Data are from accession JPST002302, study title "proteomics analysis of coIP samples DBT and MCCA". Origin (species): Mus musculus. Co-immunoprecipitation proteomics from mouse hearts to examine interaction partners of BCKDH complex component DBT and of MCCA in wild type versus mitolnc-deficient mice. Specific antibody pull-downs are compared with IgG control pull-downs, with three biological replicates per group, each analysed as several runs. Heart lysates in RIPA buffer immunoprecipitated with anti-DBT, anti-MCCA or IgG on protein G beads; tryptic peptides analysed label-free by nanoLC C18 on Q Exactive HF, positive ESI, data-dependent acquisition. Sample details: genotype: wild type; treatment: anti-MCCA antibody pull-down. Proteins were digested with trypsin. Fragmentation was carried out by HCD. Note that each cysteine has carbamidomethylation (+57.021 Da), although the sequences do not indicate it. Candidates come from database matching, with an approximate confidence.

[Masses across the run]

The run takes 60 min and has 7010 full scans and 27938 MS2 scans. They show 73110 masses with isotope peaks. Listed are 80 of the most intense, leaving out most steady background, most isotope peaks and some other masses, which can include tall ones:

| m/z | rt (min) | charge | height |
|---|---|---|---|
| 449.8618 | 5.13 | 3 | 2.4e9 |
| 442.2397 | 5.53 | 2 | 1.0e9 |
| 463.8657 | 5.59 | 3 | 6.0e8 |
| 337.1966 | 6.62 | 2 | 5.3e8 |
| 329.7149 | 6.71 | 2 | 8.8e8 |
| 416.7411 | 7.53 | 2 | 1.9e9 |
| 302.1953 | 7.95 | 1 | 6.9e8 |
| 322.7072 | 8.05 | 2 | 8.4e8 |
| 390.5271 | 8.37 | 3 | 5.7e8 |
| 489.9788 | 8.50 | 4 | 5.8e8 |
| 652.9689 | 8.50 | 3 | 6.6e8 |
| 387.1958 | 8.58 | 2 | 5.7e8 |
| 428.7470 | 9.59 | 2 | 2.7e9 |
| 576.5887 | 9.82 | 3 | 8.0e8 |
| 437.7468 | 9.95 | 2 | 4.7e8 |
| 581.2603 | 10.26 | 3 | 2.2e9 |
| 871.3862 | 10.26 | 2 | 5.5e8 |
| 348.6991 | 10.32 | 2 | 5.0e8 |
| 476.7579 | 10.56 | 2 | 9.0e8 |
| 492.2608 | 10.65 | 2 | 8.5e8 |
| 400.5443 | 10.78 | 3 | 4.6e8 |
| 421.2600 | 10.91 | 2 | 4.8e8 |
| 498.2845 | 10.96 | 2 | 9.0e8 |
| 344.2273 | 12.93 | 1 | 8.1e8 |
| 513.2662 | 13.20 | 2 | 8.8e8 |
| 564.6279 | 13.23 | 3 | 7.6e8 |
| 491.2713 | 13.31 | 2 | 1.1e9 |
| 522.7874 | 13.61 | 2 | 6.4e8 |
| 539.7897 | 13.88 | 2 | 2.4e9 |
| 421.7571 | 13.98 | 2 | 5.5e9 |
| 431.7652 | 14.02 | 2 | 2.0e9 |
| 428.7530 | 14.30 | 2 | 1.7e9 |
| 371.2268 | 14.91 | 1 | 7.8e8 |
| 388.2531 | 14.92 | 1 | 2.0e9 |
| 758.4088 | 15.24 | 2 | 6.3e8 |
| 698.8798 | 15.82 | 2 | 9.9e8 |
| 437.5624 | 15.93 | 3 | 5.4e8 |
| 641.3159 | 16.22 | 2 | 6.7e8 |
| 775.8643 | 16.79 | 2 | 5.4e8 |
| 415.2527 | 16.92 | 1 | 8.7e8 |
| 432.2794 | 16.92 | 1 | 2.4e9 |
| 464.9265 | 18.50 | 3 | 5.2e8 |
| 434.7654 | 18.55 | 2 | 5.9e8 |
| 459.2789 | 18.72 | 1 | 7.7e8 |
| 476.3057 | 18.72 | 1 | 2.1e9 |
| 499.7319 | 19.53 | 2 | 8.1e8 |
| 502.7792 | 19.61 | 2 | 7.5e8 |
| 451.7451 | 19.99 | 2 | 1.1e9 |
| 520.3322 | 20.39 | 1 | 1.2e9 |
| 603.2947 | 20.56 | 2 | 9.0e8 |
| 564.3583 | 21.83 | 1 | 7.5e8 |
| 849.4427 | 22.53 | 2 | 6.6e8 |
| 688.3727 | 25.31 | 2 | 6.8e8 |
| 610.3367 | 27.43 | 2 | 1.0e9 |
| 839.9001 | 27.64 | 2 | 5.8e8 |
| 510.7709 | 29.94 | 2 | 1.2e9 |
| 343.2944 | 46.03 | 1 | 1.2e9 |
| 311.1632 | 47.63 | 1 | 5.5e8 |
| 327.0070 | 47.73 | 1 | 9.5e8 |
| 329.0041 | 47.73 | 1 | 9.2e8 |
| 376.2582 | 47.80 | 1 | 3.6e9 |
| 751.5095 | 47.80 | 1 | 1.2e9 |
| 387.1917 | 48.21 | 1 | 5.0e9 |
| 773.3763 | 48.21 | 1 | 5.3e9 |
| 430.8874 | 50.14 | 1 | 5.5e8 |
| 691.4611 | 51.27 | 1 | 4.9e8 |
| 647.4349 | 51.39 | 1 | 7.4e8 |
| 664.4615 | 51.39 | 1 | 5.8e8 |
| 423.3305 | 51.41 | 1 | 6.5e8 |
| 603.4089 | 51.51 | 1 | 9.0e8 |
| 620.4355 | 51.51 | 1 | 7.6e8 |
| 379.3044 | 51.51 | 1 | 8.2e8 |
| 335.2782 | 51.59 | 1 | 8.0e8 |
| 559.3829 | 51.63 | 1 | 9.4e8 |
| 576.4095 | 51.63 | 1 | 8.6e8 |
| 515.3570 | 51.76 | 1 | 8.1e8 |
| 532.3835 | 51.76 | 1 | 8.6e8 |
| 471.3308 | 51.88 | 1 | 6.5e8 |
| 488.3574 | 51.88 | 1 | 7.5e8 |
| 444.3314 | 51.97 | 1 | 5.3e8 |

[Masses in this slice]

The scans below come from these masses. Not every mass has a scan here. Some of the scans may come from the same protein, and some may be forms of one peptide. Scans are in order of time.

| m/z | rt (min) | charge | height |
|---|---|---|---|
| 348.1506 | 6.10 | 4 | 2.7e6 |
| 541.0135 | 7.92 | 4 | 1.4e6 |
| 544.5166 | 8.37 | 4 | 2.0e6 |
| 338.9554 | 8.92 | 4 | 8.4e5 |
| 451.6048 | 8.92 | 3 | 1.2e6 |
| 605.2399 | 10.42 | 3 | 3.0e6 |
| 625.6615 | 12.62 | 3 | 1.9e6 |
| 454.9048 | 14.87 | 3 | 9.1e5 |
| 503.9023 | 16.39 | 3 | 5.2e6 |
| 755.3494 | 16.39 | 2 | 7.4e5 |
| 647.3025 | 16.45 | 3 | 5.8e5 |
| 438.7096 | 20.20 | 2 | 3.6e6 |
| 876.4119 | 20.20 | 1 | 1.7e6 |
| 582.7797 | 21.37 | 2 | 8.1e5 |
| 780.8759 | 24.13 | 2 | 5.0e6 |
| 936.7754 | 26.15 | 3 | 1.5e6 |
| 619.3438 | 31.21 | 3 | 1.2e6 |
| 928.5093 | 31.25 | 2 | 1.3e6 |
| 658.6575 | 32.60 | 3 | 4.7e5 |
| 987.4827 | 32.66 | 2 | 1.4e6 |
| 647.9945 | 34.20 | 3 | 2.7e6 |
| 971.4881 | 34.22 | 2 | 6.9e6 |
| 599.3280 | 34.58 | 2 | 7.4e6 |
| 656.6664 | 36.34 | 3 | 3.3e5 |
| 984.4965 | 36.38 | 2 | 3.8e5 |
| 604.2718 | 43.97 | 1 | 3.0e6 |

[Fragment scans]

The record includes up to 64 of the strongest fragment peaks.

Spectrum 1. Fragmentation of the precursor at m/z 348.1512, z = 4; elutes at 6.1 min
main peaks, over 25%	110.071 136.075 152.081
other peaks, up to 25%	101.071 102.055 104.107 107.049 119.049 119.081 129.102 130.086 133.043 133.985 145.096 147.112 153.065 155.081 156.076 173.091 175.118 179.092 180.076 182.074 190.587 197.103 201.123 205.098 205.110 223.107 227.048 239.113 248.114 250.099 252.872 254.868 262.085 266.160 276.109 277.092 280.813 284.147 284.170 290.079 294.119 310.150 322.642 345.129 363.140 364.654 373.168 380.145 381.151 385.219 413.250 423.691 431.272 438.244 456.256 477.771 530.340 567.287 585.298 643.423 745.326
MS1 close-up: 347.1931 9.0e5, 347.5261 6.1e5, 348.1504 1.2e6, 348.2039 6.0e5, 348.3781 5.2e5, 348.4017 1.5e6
Proposed peptides:
1) (+42.01)-HNSYTCEATHK (85%)
2) anything else (15%)
Peak assignments: 102.055 is E immonium; 110.071 is H immonium; 129.102 is y1-H2O; 130.086 is y1-NH3; 133.043 is C(cam) immonium; 136.075 is Y immonium; 145.096 is int. AT-CO; 147.112 is y1; 152.081 is a1; 155.081 is int. AT-H2O; 173.091 is int. AT; 180.076 is b1; 182.074 is b3-H2O++; 239.113 is int. TH; 262.085 is int. TC; 266.160 is y2-H2O; 276.109 is b2-H2O; 277.092 is b2-NH3; 284.147 is y5-H2O++; 284.170 is y2; 290.079 is int. CE; 294.119 is b2; 310.150 is int. ATH; 363.140 is b3-H2O; 364.654 is y6-NH3++; 373.168 is y6++; 381.151 is b3; 385.219 is y3; 423.691 is y7++; 438.244 is y4-H2O; 456.256 is y4; 567.287 is y5-H2O; 585.298 is y5; 745.326 is y6

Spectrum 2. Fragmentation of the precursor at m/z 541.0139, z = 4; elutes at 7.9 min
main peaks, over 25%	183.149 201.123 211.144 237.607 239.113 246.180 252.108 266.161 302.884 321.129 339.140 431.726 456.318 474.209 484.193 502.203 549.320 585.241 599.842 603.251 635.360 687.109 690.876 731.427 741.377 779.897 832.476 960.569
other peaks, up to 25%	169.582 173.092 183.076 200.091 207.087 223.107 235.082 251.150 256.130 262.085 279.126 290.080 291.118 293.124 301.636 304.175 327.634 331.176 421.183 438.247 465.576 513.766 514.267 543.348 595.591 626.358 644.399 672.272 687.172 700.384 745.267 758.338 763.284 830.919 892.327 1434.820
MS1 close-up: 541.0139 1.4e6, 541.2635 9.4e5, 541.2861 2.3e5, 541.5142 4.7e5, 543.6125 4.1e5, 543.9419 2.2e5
Proposed peptides:
1) HNSYTCEATHKTSTSPIVK (99%)
Peak assignments: 173.092 is int. AT; 183.149 is int. PI-CO; 211.144 is int. PI; 235.082 is b2-NH3; 239.113 is int. TH; 246.180 is y2; 252.108 is b2; 262.085 is int. TC; 266.161 is int. HK; 290.080 is int. CE; 293.124 is b5-H2O++; 321.129 is b3-H2O; 339.140 is b3; 438.247 is int. ATHK; 456.318 is y4; 474.209 is a4; 484.193 is b4-H2O; 502.203 is b4; 543.348 is y5; 549.320 is y10++; 585.241 is b5-H2O; 599.842 is y11++; 603.251 is b5; 626.358 is y12-H2O++; 635.360 is y12++; 644.399 is y6; 690.876 is y13-H2O++; 731.427 is y7; 745.267 is b6-H2O; 763.284 is b6; 779.897 is y14++; 832.476 is y8; 892.327 is b7; 960.569 is y9

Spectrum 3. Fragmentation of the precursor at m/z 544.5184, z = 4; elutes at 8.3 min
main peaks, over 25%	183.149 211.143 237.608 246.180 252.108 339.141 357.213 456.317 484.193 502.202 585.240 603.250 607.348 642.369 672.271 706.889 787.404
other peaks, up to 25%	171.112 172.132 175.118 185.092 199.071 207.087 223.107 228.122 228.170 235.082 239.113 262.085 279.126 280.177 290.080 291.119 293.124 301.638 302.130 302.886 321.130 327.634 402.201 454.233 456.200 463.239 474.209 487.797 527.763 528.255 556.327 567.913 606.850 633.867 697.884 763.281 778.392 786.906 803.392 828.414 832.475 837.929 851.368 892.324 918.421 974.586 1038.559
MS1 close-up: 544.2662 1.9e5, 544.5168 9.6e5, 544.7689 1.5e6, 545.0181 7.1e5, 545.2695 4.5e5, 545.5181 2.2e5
Compared with scan 2, this peptide measures about 14.02 Da heavier. Shared peaks include that scan's b3, b4, b5, b6, b7, y2, y4 and y8. Moved by the same mass, divided by the ion's charge: scan 2's y9 to 974.586, y10++ to 556.327, y11++ to 606.850, y12++ to 642.369, y14++ to 786.906.
Proposed peptides:
1) HNSYTCEATHK(+14.02)TSTSPIVK (90%)
Peak assignments: 183.149 is int. PI-CO; 185.092 is int. SP; 211.143 is int. PI; 228.170 is y2-H2O; 235.082 is b2-NH3; 239.113 is int. TH; 246.180 is y2; 252.108 is b2; 262.085 is int. TC; 280.177 is int. HK(+14.02); 290.080 is int. CE; 293.124 is b5-H2O++; 302.130 is b5++; 321.130 is b3-H2O; 339.141 is b3; 357.213 is y7-H2O++; 456.317 is y4; 474.209 is a4; 484.193 is b4-H2O; 487.797 is y9++; 502.202 is b4; 556.327 is y10++; 585.240 is b5-H2O; 603.250 is b5; 606.850 is y11++; 607.348 is y11++ M+1; 642.369 is y12++; 697.884 is y13-H2O++; 706.889 is y13++; 763.281 is b6; 778.392 is y14-NH3++; 786.906 is y14++; 787.404 is y14++ M+1; 832.475 is y8; 851.368 is b15-H2O++; 892.324 is b7; 974.586 is y9

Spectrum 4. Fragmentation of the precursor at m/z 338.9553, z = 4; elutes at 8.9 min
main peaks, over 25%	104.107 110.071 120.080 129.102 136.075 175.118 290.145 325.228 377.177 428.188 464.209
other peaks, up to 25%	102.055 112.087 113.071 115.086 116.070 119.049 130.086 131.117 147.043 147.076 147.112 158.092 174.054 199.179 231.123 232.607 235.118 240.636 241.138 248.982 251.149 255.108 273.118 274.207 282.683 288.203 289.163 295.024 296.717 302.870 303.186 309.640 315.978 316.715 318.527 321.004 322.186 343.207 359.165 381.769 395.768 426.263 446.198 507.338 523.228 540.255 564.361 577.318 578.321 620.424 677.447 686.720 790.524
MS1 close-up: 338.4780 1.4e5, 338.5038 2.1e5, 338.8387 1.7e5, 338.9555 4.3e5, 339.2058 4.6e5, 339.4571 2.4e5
Proposed peptides:
1) KKHLIIGVSSDR (99%)
Peak assignments: 110.071 is H immonium; 112.087 is R-NH3 immonium; 129.102 is b2++; 158.092 is y1-NH3; 175.118 is y1; 232.607 is y4++; 251.149 is int. HL; 273.118 is y2-NH3; 290.145 is y2; 359.165 is y3-H2O; 377.177 is y3; 395.768 is b7++; 446.198 is y4-H2O; 464.209 is y4; 507.338 is b4; 620.424 is b5; 790.524 is b7

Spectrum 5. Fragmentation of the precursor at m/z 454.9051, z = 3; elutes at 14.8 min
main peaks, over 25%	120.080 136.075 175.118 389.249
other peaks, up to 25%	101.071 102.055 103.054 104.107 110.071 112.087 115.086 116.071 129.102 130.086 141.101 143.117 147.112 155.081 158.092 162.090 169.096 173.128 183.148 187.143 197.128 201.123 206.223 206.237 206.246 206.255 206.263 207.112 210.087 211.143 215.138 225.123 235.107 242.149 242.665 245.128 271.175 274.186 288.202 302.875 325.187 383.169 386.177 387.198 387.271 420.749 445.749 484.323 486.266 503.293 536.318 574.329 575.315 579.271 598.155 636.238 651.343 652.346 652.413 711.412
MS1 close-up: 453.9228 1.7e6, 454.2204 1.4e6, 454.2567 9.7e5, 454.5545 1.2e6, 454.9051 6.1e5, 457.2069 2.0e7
Proposed peptides:
1) IQTQ(+0.98)PGYANTLR (75%)
2) anything else (25%)
Peak assignments: 101.071 is Q immonium; 112.087 is R-NH3 immonium; 136.075 is Y immonium; 158.092 is y1-NH3; 175.118 is y1; 225.123 is b2-NH3; 242.149 is b2; 271.175 is y2-NH3; 288.202 is y2; 325.187 is b3-H2O; 389.249 is y3; 486.266 is y4-NH3; 503.293 is y4; 574.329 is y5

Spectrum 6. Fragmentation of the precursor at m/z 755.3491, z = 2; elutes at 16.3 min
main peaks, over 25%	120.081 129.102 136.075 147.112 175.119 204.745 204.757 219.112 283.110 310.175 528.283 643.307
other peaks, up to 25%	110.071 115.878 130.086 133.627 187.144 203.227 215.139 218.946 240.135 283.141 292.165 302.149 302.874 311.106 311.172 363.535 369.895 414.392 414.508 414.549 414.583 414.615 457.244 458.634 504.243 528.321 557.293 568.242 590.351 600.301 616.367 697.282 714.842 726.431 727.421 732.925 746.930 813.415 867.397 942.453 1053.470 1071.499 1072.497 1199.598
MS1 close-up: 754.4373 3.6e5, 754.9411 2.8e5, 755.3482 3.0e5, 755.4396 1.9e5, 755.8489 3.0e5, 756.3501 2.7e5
Proposed peptides:
1) M(+15.99)YKEEGLN(+0.98)AFYK (99%)
Peak assignments: 120.081 is F immonium; 129.102 is y1-H2O; 130.086 is y1-NH3; 136.075 is Y immonium; 147.112 is y1; 219.112 is int. AF; 283.110 is a2; 292.165 is y2-H2O; 310.175 is y2; 311.106 is b2; 457.244 is y3; 504.243 is b4-CH4SO; 528.283 is y4; 568.242 is b4; 600.301 is y10++; 643.307 is y5; 697.282 is b5; 813.415 is y7; 867.397 is b7; 942.453 is y8; 1071.499 is y9; 1072.497 is y9 M+1; 1199.598 is y10

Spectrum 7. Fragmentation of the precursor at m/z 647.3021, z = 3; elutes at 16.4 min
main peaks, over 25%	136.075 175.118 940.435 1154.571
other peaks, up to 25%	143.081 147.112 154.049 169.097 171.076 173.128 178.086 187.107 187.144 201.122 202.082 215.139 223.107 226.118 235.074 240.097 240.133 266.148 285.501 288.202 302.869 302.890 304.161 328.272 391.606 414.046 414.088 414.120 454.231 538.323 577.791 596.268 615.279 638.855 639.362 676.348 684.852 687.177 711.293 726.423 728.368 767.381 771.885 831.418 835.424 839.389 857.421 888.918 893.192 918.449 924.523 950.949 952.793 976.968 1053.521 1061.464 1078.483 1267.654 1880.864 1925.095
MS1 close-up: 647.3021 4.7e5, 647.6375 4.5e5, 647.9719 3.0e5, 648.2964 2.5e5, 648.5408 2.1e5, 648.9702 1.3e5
Proposed peptides:
1) YSM(+15.99)SSTLTLTKDEYER (99%)
Peak assignments: 136.075 is Y immonium; 175.118 is y1; 187.144 is int. TL-CO; 215.139 is int. TL; 223.107 is a2; 235.074 is int. SM(+15.99); 304.161 is y2; 577.791 is y9++; 596.268 is y4; 684.852 is y11++; 711.293 is y5; 728.368 is y12++; 771.885 is y13++; 839.389 is y6; 888.918 is y15++; 940.435 is y7; 1053.521 is y8; 1154.571 is y9; 1267.654 is y10

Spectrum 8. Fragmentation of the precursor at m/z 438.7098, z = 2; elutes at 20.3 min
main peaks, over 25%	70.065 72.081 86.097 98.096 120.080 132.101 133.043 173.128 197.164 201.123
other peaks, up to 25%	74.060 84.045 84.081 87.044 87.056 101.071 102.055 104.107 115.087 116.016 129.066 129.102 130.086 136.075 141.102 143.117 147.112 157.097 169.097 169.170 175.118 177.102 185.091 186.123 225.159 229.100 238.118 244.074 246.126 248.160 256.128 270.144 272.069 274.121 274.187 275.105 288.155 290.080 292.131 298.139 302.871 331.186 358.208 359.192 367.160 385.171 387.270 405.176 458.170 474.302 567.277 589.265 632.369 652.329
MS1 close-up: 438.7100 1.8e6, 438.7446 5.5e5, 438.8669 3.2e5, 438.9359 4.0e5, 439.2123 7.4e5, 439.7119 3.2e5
Proposed peptides:
1) SLSPAECL (95%)
Peak assignments: 70.065 is P immonium; 84.045 is E-H2O immonium; 86.097 is L/I immonium; 102.055 is E immonium; 132.101 is y1; 133.043 is C(cam) immonium; 173.128 is a2; 201.123 is b2; 238.118 is int. SPA-H2O; 256.128 is int. SPA; 270.144 is b3-H2O; 274.121 is y2-H2O; 288.155 is b3; 292.131 is y2; 298.139 is int. PAE; 385.171 is int. SPAE; 458.170 is int. PAEC; 567.277 is b6-H2O; 589.265 is y5

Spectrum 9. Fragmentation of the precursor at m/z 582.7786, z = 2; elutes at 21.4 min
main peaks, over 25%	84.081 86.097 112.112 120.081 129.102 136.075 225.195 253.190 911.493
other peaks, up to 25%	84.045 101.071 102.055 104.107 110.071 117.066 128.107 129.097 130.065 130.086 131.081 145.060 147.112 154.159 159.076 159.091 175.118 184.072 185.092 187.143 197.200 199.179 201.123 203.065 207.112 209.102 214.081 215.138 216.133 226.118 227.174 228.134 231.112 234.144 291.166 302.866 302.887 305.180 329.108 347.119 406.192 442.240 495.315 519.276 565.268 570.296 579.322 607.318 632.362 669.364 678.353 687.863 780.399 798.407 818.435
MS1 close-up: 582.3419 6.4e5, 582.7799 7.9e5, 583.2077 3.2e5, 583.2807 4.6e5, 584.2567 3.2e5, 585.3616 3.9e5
Proposed peptides:
1) SGSDWILN(+0.98)GSK (99%)
Peak assignments: 84.081 is K-NH3 immonium; 86.097 is L/I immonium; 117.066 is a2; 129.102 is y1-H2O; 130.086 is y1-NH3; 145.060 is b2; 147.112 is y1; 159.091 is W immonium; 214.081 is b3-H2O; 216.133 is y2-H2O; 234.144 is y2; 291.166 is y3; 329.108 is b4-H2O; 347.119 is b4; 406.192 is y4; 519.276 is y5; 632.362 is y6; 818.435 is y7

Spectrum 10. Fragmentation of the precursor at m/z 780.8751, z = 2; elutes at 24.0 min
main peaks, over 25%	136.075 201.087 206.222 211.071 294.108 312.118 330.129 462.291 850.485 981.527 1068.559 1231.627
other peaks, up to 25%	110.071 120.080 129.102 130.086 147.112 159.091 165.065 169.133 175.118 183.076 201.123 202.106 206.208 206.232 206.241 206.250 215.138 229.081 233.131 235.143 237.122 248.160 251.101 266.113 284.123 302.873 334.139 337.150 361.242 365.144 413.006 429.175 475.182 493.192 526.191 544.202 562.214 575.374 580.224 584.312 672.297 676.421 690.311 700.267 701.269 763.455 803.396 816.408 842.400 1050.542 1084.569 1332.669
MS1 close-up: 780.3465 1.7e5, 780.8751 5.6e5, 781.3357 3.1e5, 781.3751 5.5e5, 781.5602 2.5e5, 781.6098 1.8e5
Proposed peptides:
1) (+26.02)-DSTYSMSSTLTLTK (90%)
Peak assignments: 129.102 is y1-H2O; 130.086 is y1-NH3; 136.075 is Y immonium; 147.112 is y1; 201.087 is a2; 211.071 is b2-H2O; 215.138 is int. TL; 229.081 is b2; 248.160 is y2; 251.101 is int. YS; 312.118 is b3-H2O; 330.129 is b3; 361.242 is y3; 462.291 is y4; 475.182 is b4-H2O; 493.192 is b4; 562.214 is b5-H2O; 575.374 is y5; 580.224 is b5; 676.421 is y6; 763.455 is y7; 850.485 is y8; 981.527 is y9; 1050.542 is y10-H2O; 1068.559 is y10; 1231.627 is y11; 1332.669 is y12

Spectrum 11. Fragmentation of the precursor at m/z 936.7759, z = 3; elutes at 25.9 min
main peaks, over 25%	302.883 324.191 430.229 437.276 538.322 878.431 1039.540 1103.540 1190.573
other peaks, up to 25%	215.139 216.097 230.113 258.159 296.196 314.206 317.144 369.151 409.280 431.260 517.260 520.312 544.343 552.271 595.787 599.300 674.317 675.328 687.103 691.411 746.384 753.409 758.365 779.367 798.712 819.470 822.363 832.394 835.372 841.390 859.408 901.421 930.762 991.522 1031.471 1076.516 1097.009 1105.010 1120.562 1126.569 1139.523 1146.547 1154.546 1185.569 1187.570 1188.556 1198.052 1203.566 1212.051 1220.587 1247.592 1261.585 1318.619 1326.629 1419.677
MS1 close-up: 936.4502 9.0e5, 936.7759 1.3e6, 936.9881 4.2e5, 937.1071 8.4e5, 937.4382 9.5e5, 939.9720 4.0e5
Proposed peptides:
1) NTATVSW(+31.99)KRPTDDGGSEITGYHVER (30%)
2) anything else (70%)
Peak assignments: 216.097 is b2; 552.271 is y9++; 595.787 is y10++; 841.390 is y22+++; 930.762 is prec-H2O+++; 1103.540 is y9; 1190.573 is y10; 1203.566 is b22++; 1247.592 is y11; 1261.585 is y22++

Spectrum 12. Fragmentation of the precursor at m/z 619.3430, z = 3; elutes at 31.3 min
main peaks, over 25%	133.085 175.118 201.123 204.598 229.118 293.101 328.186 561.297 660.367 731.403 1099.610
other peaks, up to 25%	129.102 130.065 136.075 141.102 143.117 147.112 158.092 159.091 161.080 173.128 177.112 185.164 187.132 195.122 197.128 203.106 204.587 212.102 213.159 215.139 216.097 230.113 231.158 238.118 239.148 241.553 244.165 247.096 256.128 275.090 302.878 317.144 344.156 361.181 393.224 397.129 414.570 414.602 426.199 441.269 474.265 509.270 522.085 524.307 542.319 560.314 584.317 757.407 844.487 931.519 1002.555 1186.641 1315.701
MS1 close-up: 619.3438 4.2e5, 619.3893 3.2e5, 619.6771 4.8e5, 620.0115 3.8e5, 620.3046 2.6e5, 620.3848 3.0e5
Proposed peptides:
1) DIVLTQSPASLAVSLGQ(+0.98)R (98%)
Peak assignments: 158.092 is y1-NH3; 175.118 is y1; 185.164 is int. IV-CO; 197.128 is int. LT-H2O; 201.123 is a2; 212.102 is int. TQ-H2O; 213.159 is int. IV; 215.139 is int. LT; 216.097 is int. QS; 229.118 is b2; 230.113 is int. TQ; 238.118 is int. SPA-H2O; 256.128 is int. SPA; 317.144 is int. TQS; 328.186 is b3; 344.156 is y3-NH3; 361.181 is y3; 441.269 is b4; 474.265 is y4; 524.307 is b5-H2O; 542.319 is b5; 561.297 is y5; 660.367 is y6; 731.403 is y7; 757.407 is b7; 844.487 is y8; 931.519 is y9; 1002.555 is y10; 1099.610 is y11; 1186.641 is y12

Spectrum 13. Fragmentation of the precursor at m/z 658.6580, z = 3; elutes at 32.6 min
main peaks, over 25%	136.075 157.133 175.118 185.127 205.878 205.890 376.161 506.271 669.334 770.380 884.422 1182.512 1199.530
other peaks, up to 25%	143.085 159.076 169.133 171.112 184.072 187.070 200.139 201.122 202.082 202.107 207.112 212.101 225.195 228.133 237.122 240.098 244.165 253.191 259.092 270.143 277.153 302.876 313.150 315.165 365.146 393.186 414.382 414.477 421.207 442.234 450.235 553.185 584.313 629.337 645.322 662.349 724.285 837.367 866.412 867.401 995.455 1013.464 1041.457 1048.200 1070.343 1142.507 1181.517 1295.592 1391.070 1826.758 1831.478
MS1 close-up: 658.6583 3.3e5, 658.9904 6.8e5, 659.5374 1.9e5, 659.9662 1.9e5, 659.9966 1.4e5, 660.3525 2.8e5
Proposed peptides:
1) ALYSNILGEENTYLW(+31.99)R (90%)
Peak assignments: 136.075 is Y immonium; 157.133 is a2; 159.076 is int. GE-CO; 171.112 is int. LG; 175.118 is y1; 184.072 is int. SN-H2O; 185.127 is b2; 187.070 is int. GE; 200.139 is int. NI-CO; 202.082 is int. SN; 228.133 is int. NI; 259.092 is int. EE; 277.153 is int. LY; 315.165 is int. SNI; 365.146 is int. YSN; 376.161 is y2-NH3; 393.186 is y2; 506.271 is y3; 645.322 is b6-NH3; 662.349 is b6; 669.334 is y4; 770.380 is y5; 866.412 is y6-H2O; 867.401 is y6-NH3; 884.422 is y6; 995.455 is y7-H2O; 1013.464 is y7; 1142.507 is y8; 1181.517 is y9-H2O; 1182.512 is y9-NH3; 1199.530 is y9; 1295.592 is y10-NH3

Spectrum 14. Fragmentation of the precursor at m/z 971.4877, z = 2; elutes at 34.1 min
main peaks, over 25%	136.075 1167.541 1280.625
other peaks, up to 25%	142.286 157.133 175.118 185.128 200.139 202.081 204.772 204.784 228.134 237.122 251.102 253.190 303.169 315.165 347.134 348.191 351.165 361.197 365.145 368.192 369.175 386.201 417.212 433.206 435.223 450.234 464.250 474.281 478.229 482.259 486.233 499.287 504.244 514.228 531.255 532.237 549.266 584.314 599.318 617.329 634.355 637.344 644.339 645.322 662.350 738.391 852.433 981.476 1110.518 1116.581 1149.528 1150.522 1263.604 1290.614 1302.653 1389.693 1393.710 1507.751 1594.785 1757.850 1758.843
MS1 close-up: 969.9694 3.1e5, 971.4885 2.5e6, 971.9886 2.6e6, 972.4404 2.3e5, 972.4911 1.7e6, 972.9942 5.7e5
Compared with scan 13, this peptide measures about 31.99 Da lighter. Shared peaks include scan 13's b2, b6 and y1. Moved by the same mass: that scan's y2 to 361.197, y3 to 474.281, y4 to 637.344, y5 to 738.391, y6 to 852.433.
Proposed peptides:
1) ALYSNILGEENTYLWR (99%)
Peak assignments: 136.075 is Y immonium; 157.133 is a2; 175.118 is y1; 185.128 is b2; 200.139 is int. NI-CO; 202.081 is int. SN; 228.134 is int. NI; 251.102 is int. YS; 315.165 is int. SNI; 347.134 is int. YSN-H2O; 348.191 is b3; 361.197 is y2; 365.145 is int. YSN; 417.212 is b4-H2O; 435.223 is b4; 474.281 is y3; 478.229 is int. LYSN; 531.255 is b5-H2O; 532.237 is b5-NH3; 549.266 is b5; 634.355 is a6; 637.344 is y4; 644.339 is b6-H2O; 645.322 is b6-NH3; 662.350 is b6; 738.391 is y5; 852.433 is y6; 981.476 is y7; 1110.518 is y8; 1149.528 is y9-H2O; 1150.522 is y9-NH3; 1167.541 is y9; 1263.604 is y10-NH3; 1280.625 is y10; 1393.710 is y11; 1507.751 is y12; 1594.785 is y13; 1757.850 is y14; 1758.843 is y14 M+1

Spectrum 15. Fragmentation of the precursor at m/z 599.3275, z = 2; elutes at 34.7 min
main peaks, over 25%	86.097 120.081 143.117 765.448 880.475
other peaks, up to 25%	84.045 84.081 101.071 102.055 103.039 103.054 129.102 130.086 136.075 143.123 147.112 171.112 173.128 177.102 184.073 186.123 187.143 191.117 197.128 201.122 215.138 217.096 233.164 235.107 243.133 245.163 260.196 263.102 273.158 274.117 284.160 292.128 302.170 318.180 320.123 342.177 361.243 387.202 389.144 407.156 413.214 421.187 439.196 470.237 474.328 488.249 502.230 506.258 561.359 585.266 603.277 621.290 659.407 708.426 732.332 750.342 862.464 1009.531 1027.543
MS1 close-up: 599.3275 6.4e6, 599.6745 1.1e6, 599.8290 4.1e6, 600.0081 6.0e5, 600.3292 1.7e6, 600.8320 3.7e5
Proposed peptides:
1) GIFN(+0.98)GFSITLK (99%)
Peak assignments: 84.081 is K-NH3 immonium; 86.097 is L/I immonium; 120.081 is F immonium; 129.102 is y1-H2O; 130.086 is y1-NH3; 143.117 is a2; 147.112 is y1; 171.112 is b2; 173.128 is int. SI-CO; 187.143 is int. IT-CO; 197.128 is int. IT-H2O; 201.122 is int. SI; 215.138 is int. IT; 217.096 is int. FS-H2O; 235.107 is int. FS; 260.196 is y2; 263.102 is int. FN(+0.98); 274.117 is int. GFS-H2O; 284.160 is int. SIT-H2O; 292.128 is int. GFS; 302.170 is int. SIT; 318.180 is b3; 320.123 is int. FN(+0.98)G; 361.243 is y3; 407.156 is int. N(+0.98)GFS; 474.328 is y4; 561.359 is y5; 708.426 is y6; 765.448 is y7; 862.464 is y8-H2O; 880.475 is y8; 1009.531 is y9-H2O; 1027.543 is y9

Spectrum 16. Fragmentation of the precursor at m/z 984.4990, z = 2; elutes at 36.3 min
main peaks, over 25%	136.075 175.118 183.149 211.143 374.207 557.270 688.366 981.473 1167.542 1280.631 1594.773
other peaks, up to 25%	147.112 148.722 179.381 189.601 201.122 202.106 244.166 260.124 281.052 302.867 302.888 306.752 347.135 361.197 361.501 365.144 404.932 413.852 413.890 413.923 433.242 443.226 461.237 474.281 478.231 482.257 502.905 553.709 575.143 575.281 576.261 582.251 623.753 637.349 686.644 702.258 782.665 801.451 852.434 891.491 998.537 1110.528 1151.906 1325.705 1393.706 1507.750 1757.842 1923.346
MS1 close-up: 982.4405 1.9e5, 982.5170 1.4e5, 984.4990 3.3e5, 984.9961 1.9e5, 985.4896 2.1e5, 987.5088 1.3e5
Compared with scan 14, this peptide measures about 26.02 Da heavier. Recurring here: that scan's y7, y8, y9, y10, y11, y12, y13 and y14. Shifted by that mass: scan 14's b2 to 211.143, b3 to 374.207, b4 to 461.237, b5 to 575.281, b6 to 688.366.
Proposed peptides:
1) (+26.02)-ALYSNILGEENTYLWR (90%)
Peak assignments: 136.075 is Y immonium; 175.118 is y1; 183.149 is a2; 211.143 is b2; 347.135 is int. YSN-H2O; 361.197 is y2; 365.144 is int. YSN; 374.207 is b3; 433.242 is a4; 443.226 is b4-H2O; 461.237 is b4; 474.281 is y3; 478.231 is int. LYSN; 557.270 is b5-H2O; 575.281 is b5; 637.349 is y4; 688.366 is b6; 801.451 is b7; 852.434 is y6; 981.473 is y7; 1110.528 is y8; 1167.542 is y9; 1280.631 is y10; 1393.706 is y11; 1507.750 is y12; 1594.773 is y13; 1757.842 is y14

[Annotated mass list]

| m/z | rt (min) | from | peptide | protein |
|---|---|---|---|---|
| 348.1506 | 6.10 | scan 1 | (+42.01)-HNSYTCEATHK | Igkc |
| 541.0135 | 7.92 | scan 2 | HNSYTCEATHKTSTSPIVK | Igkc |
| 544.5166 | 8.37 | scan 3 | HNSYTCEATHK(+14.02)TSTSPIVK | Igkc |
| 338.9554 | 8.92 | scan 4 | KKHLIIGVSSDR | Atp5f1c |
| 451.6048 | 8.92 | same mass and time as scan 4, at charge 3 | KKHLIIGVSSDR | Atp5f1c |
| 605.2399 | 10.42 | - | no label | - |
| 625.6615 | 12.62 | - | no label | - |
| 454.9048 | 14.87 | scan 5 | IQTQ(+0.98)PGYANTLR (uncertain) | Slc25a3, if the peptide is right |
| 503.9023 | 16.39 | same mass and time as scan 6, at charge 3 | M(+15.99)YKEEGLN(+0.98)AFYK | Slc25a3 |
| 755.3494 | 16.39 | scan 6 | M(+15.99)YKEEGLN(+0.98)AFYK | Slc25a3 |
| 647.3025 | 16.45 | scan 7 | YSM(+15.99)SSTLTLTKDEYER | Igkc |
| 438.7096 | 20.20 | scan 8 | SLSPAECL | Iglc2 (or a close relative) |
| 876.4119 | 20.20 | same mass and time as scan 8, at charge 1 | SLSPAECL | Iglc2 (or a close relative) |
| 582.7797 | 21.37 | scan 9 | SGSDWILN(+0.98)GSK | Acadl |
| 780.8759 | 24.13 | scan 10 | (+26.02)-DSTYSMSSTLTLTK | Igkc |
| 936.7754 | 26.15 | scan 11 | NTATVSW(+31.99)KRPTDDGGSEITGYHVER (only a guess) | Ttn, if the peptide is right |
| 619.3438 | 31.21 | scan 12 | DIVLTQSPASLAVSLGQ(+0.98)R | Anti-lox-1 15C4 light chain (A0A097PUG4) |
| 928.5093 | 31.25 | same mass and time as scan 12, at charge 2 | DIVLTQSPASLAVSLGQ(+0.98)R | Anti-lox-1 15C4 light chain (A0A097PUG4) |
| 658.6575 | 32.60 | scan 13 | ALYSNILGEENTYLW(+31.99)R | Slc25a3 |
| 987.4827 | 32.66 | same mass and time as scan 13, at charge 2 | ALYSNILGEENTYLW(+31.99)R | Slc25a3 |
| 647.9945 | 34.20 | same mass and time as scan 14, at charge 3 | ALYSNILGEENTYLWR | Slc25a3 |
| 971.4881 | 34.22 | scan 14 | ALYSNILGEENTYLWR | Slc25a3 |
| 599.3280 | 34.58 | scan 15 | GIFN(+0.98)GFSITLK | Slc25a3 |
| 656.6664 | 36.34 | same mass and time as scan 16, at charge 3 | (+26.02)-ALYSNILGEENTYLWR | Slc25a3 |
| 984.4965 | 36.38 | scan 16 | (+26.02)-ALYSNILGEENTYLWR | Slc25a3 |
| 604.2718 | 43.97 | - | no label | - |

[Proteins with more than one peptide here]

- Scans 1, 2, 3, 7 and 10: 4 peptides of Immunoglobulin kappa constant (Igkc, P01837). These scans cover residues 63-100 of its 107 residues.
- Scans 6, 13, 14, 15 and 16: 3 peptides of Solute carrier family 25 member 3 (Slc25a3, Q8VEM8). These scans cover residues 97-107, 141-156 and 202-213 of its 357 residues. Scan 5 may belong here too.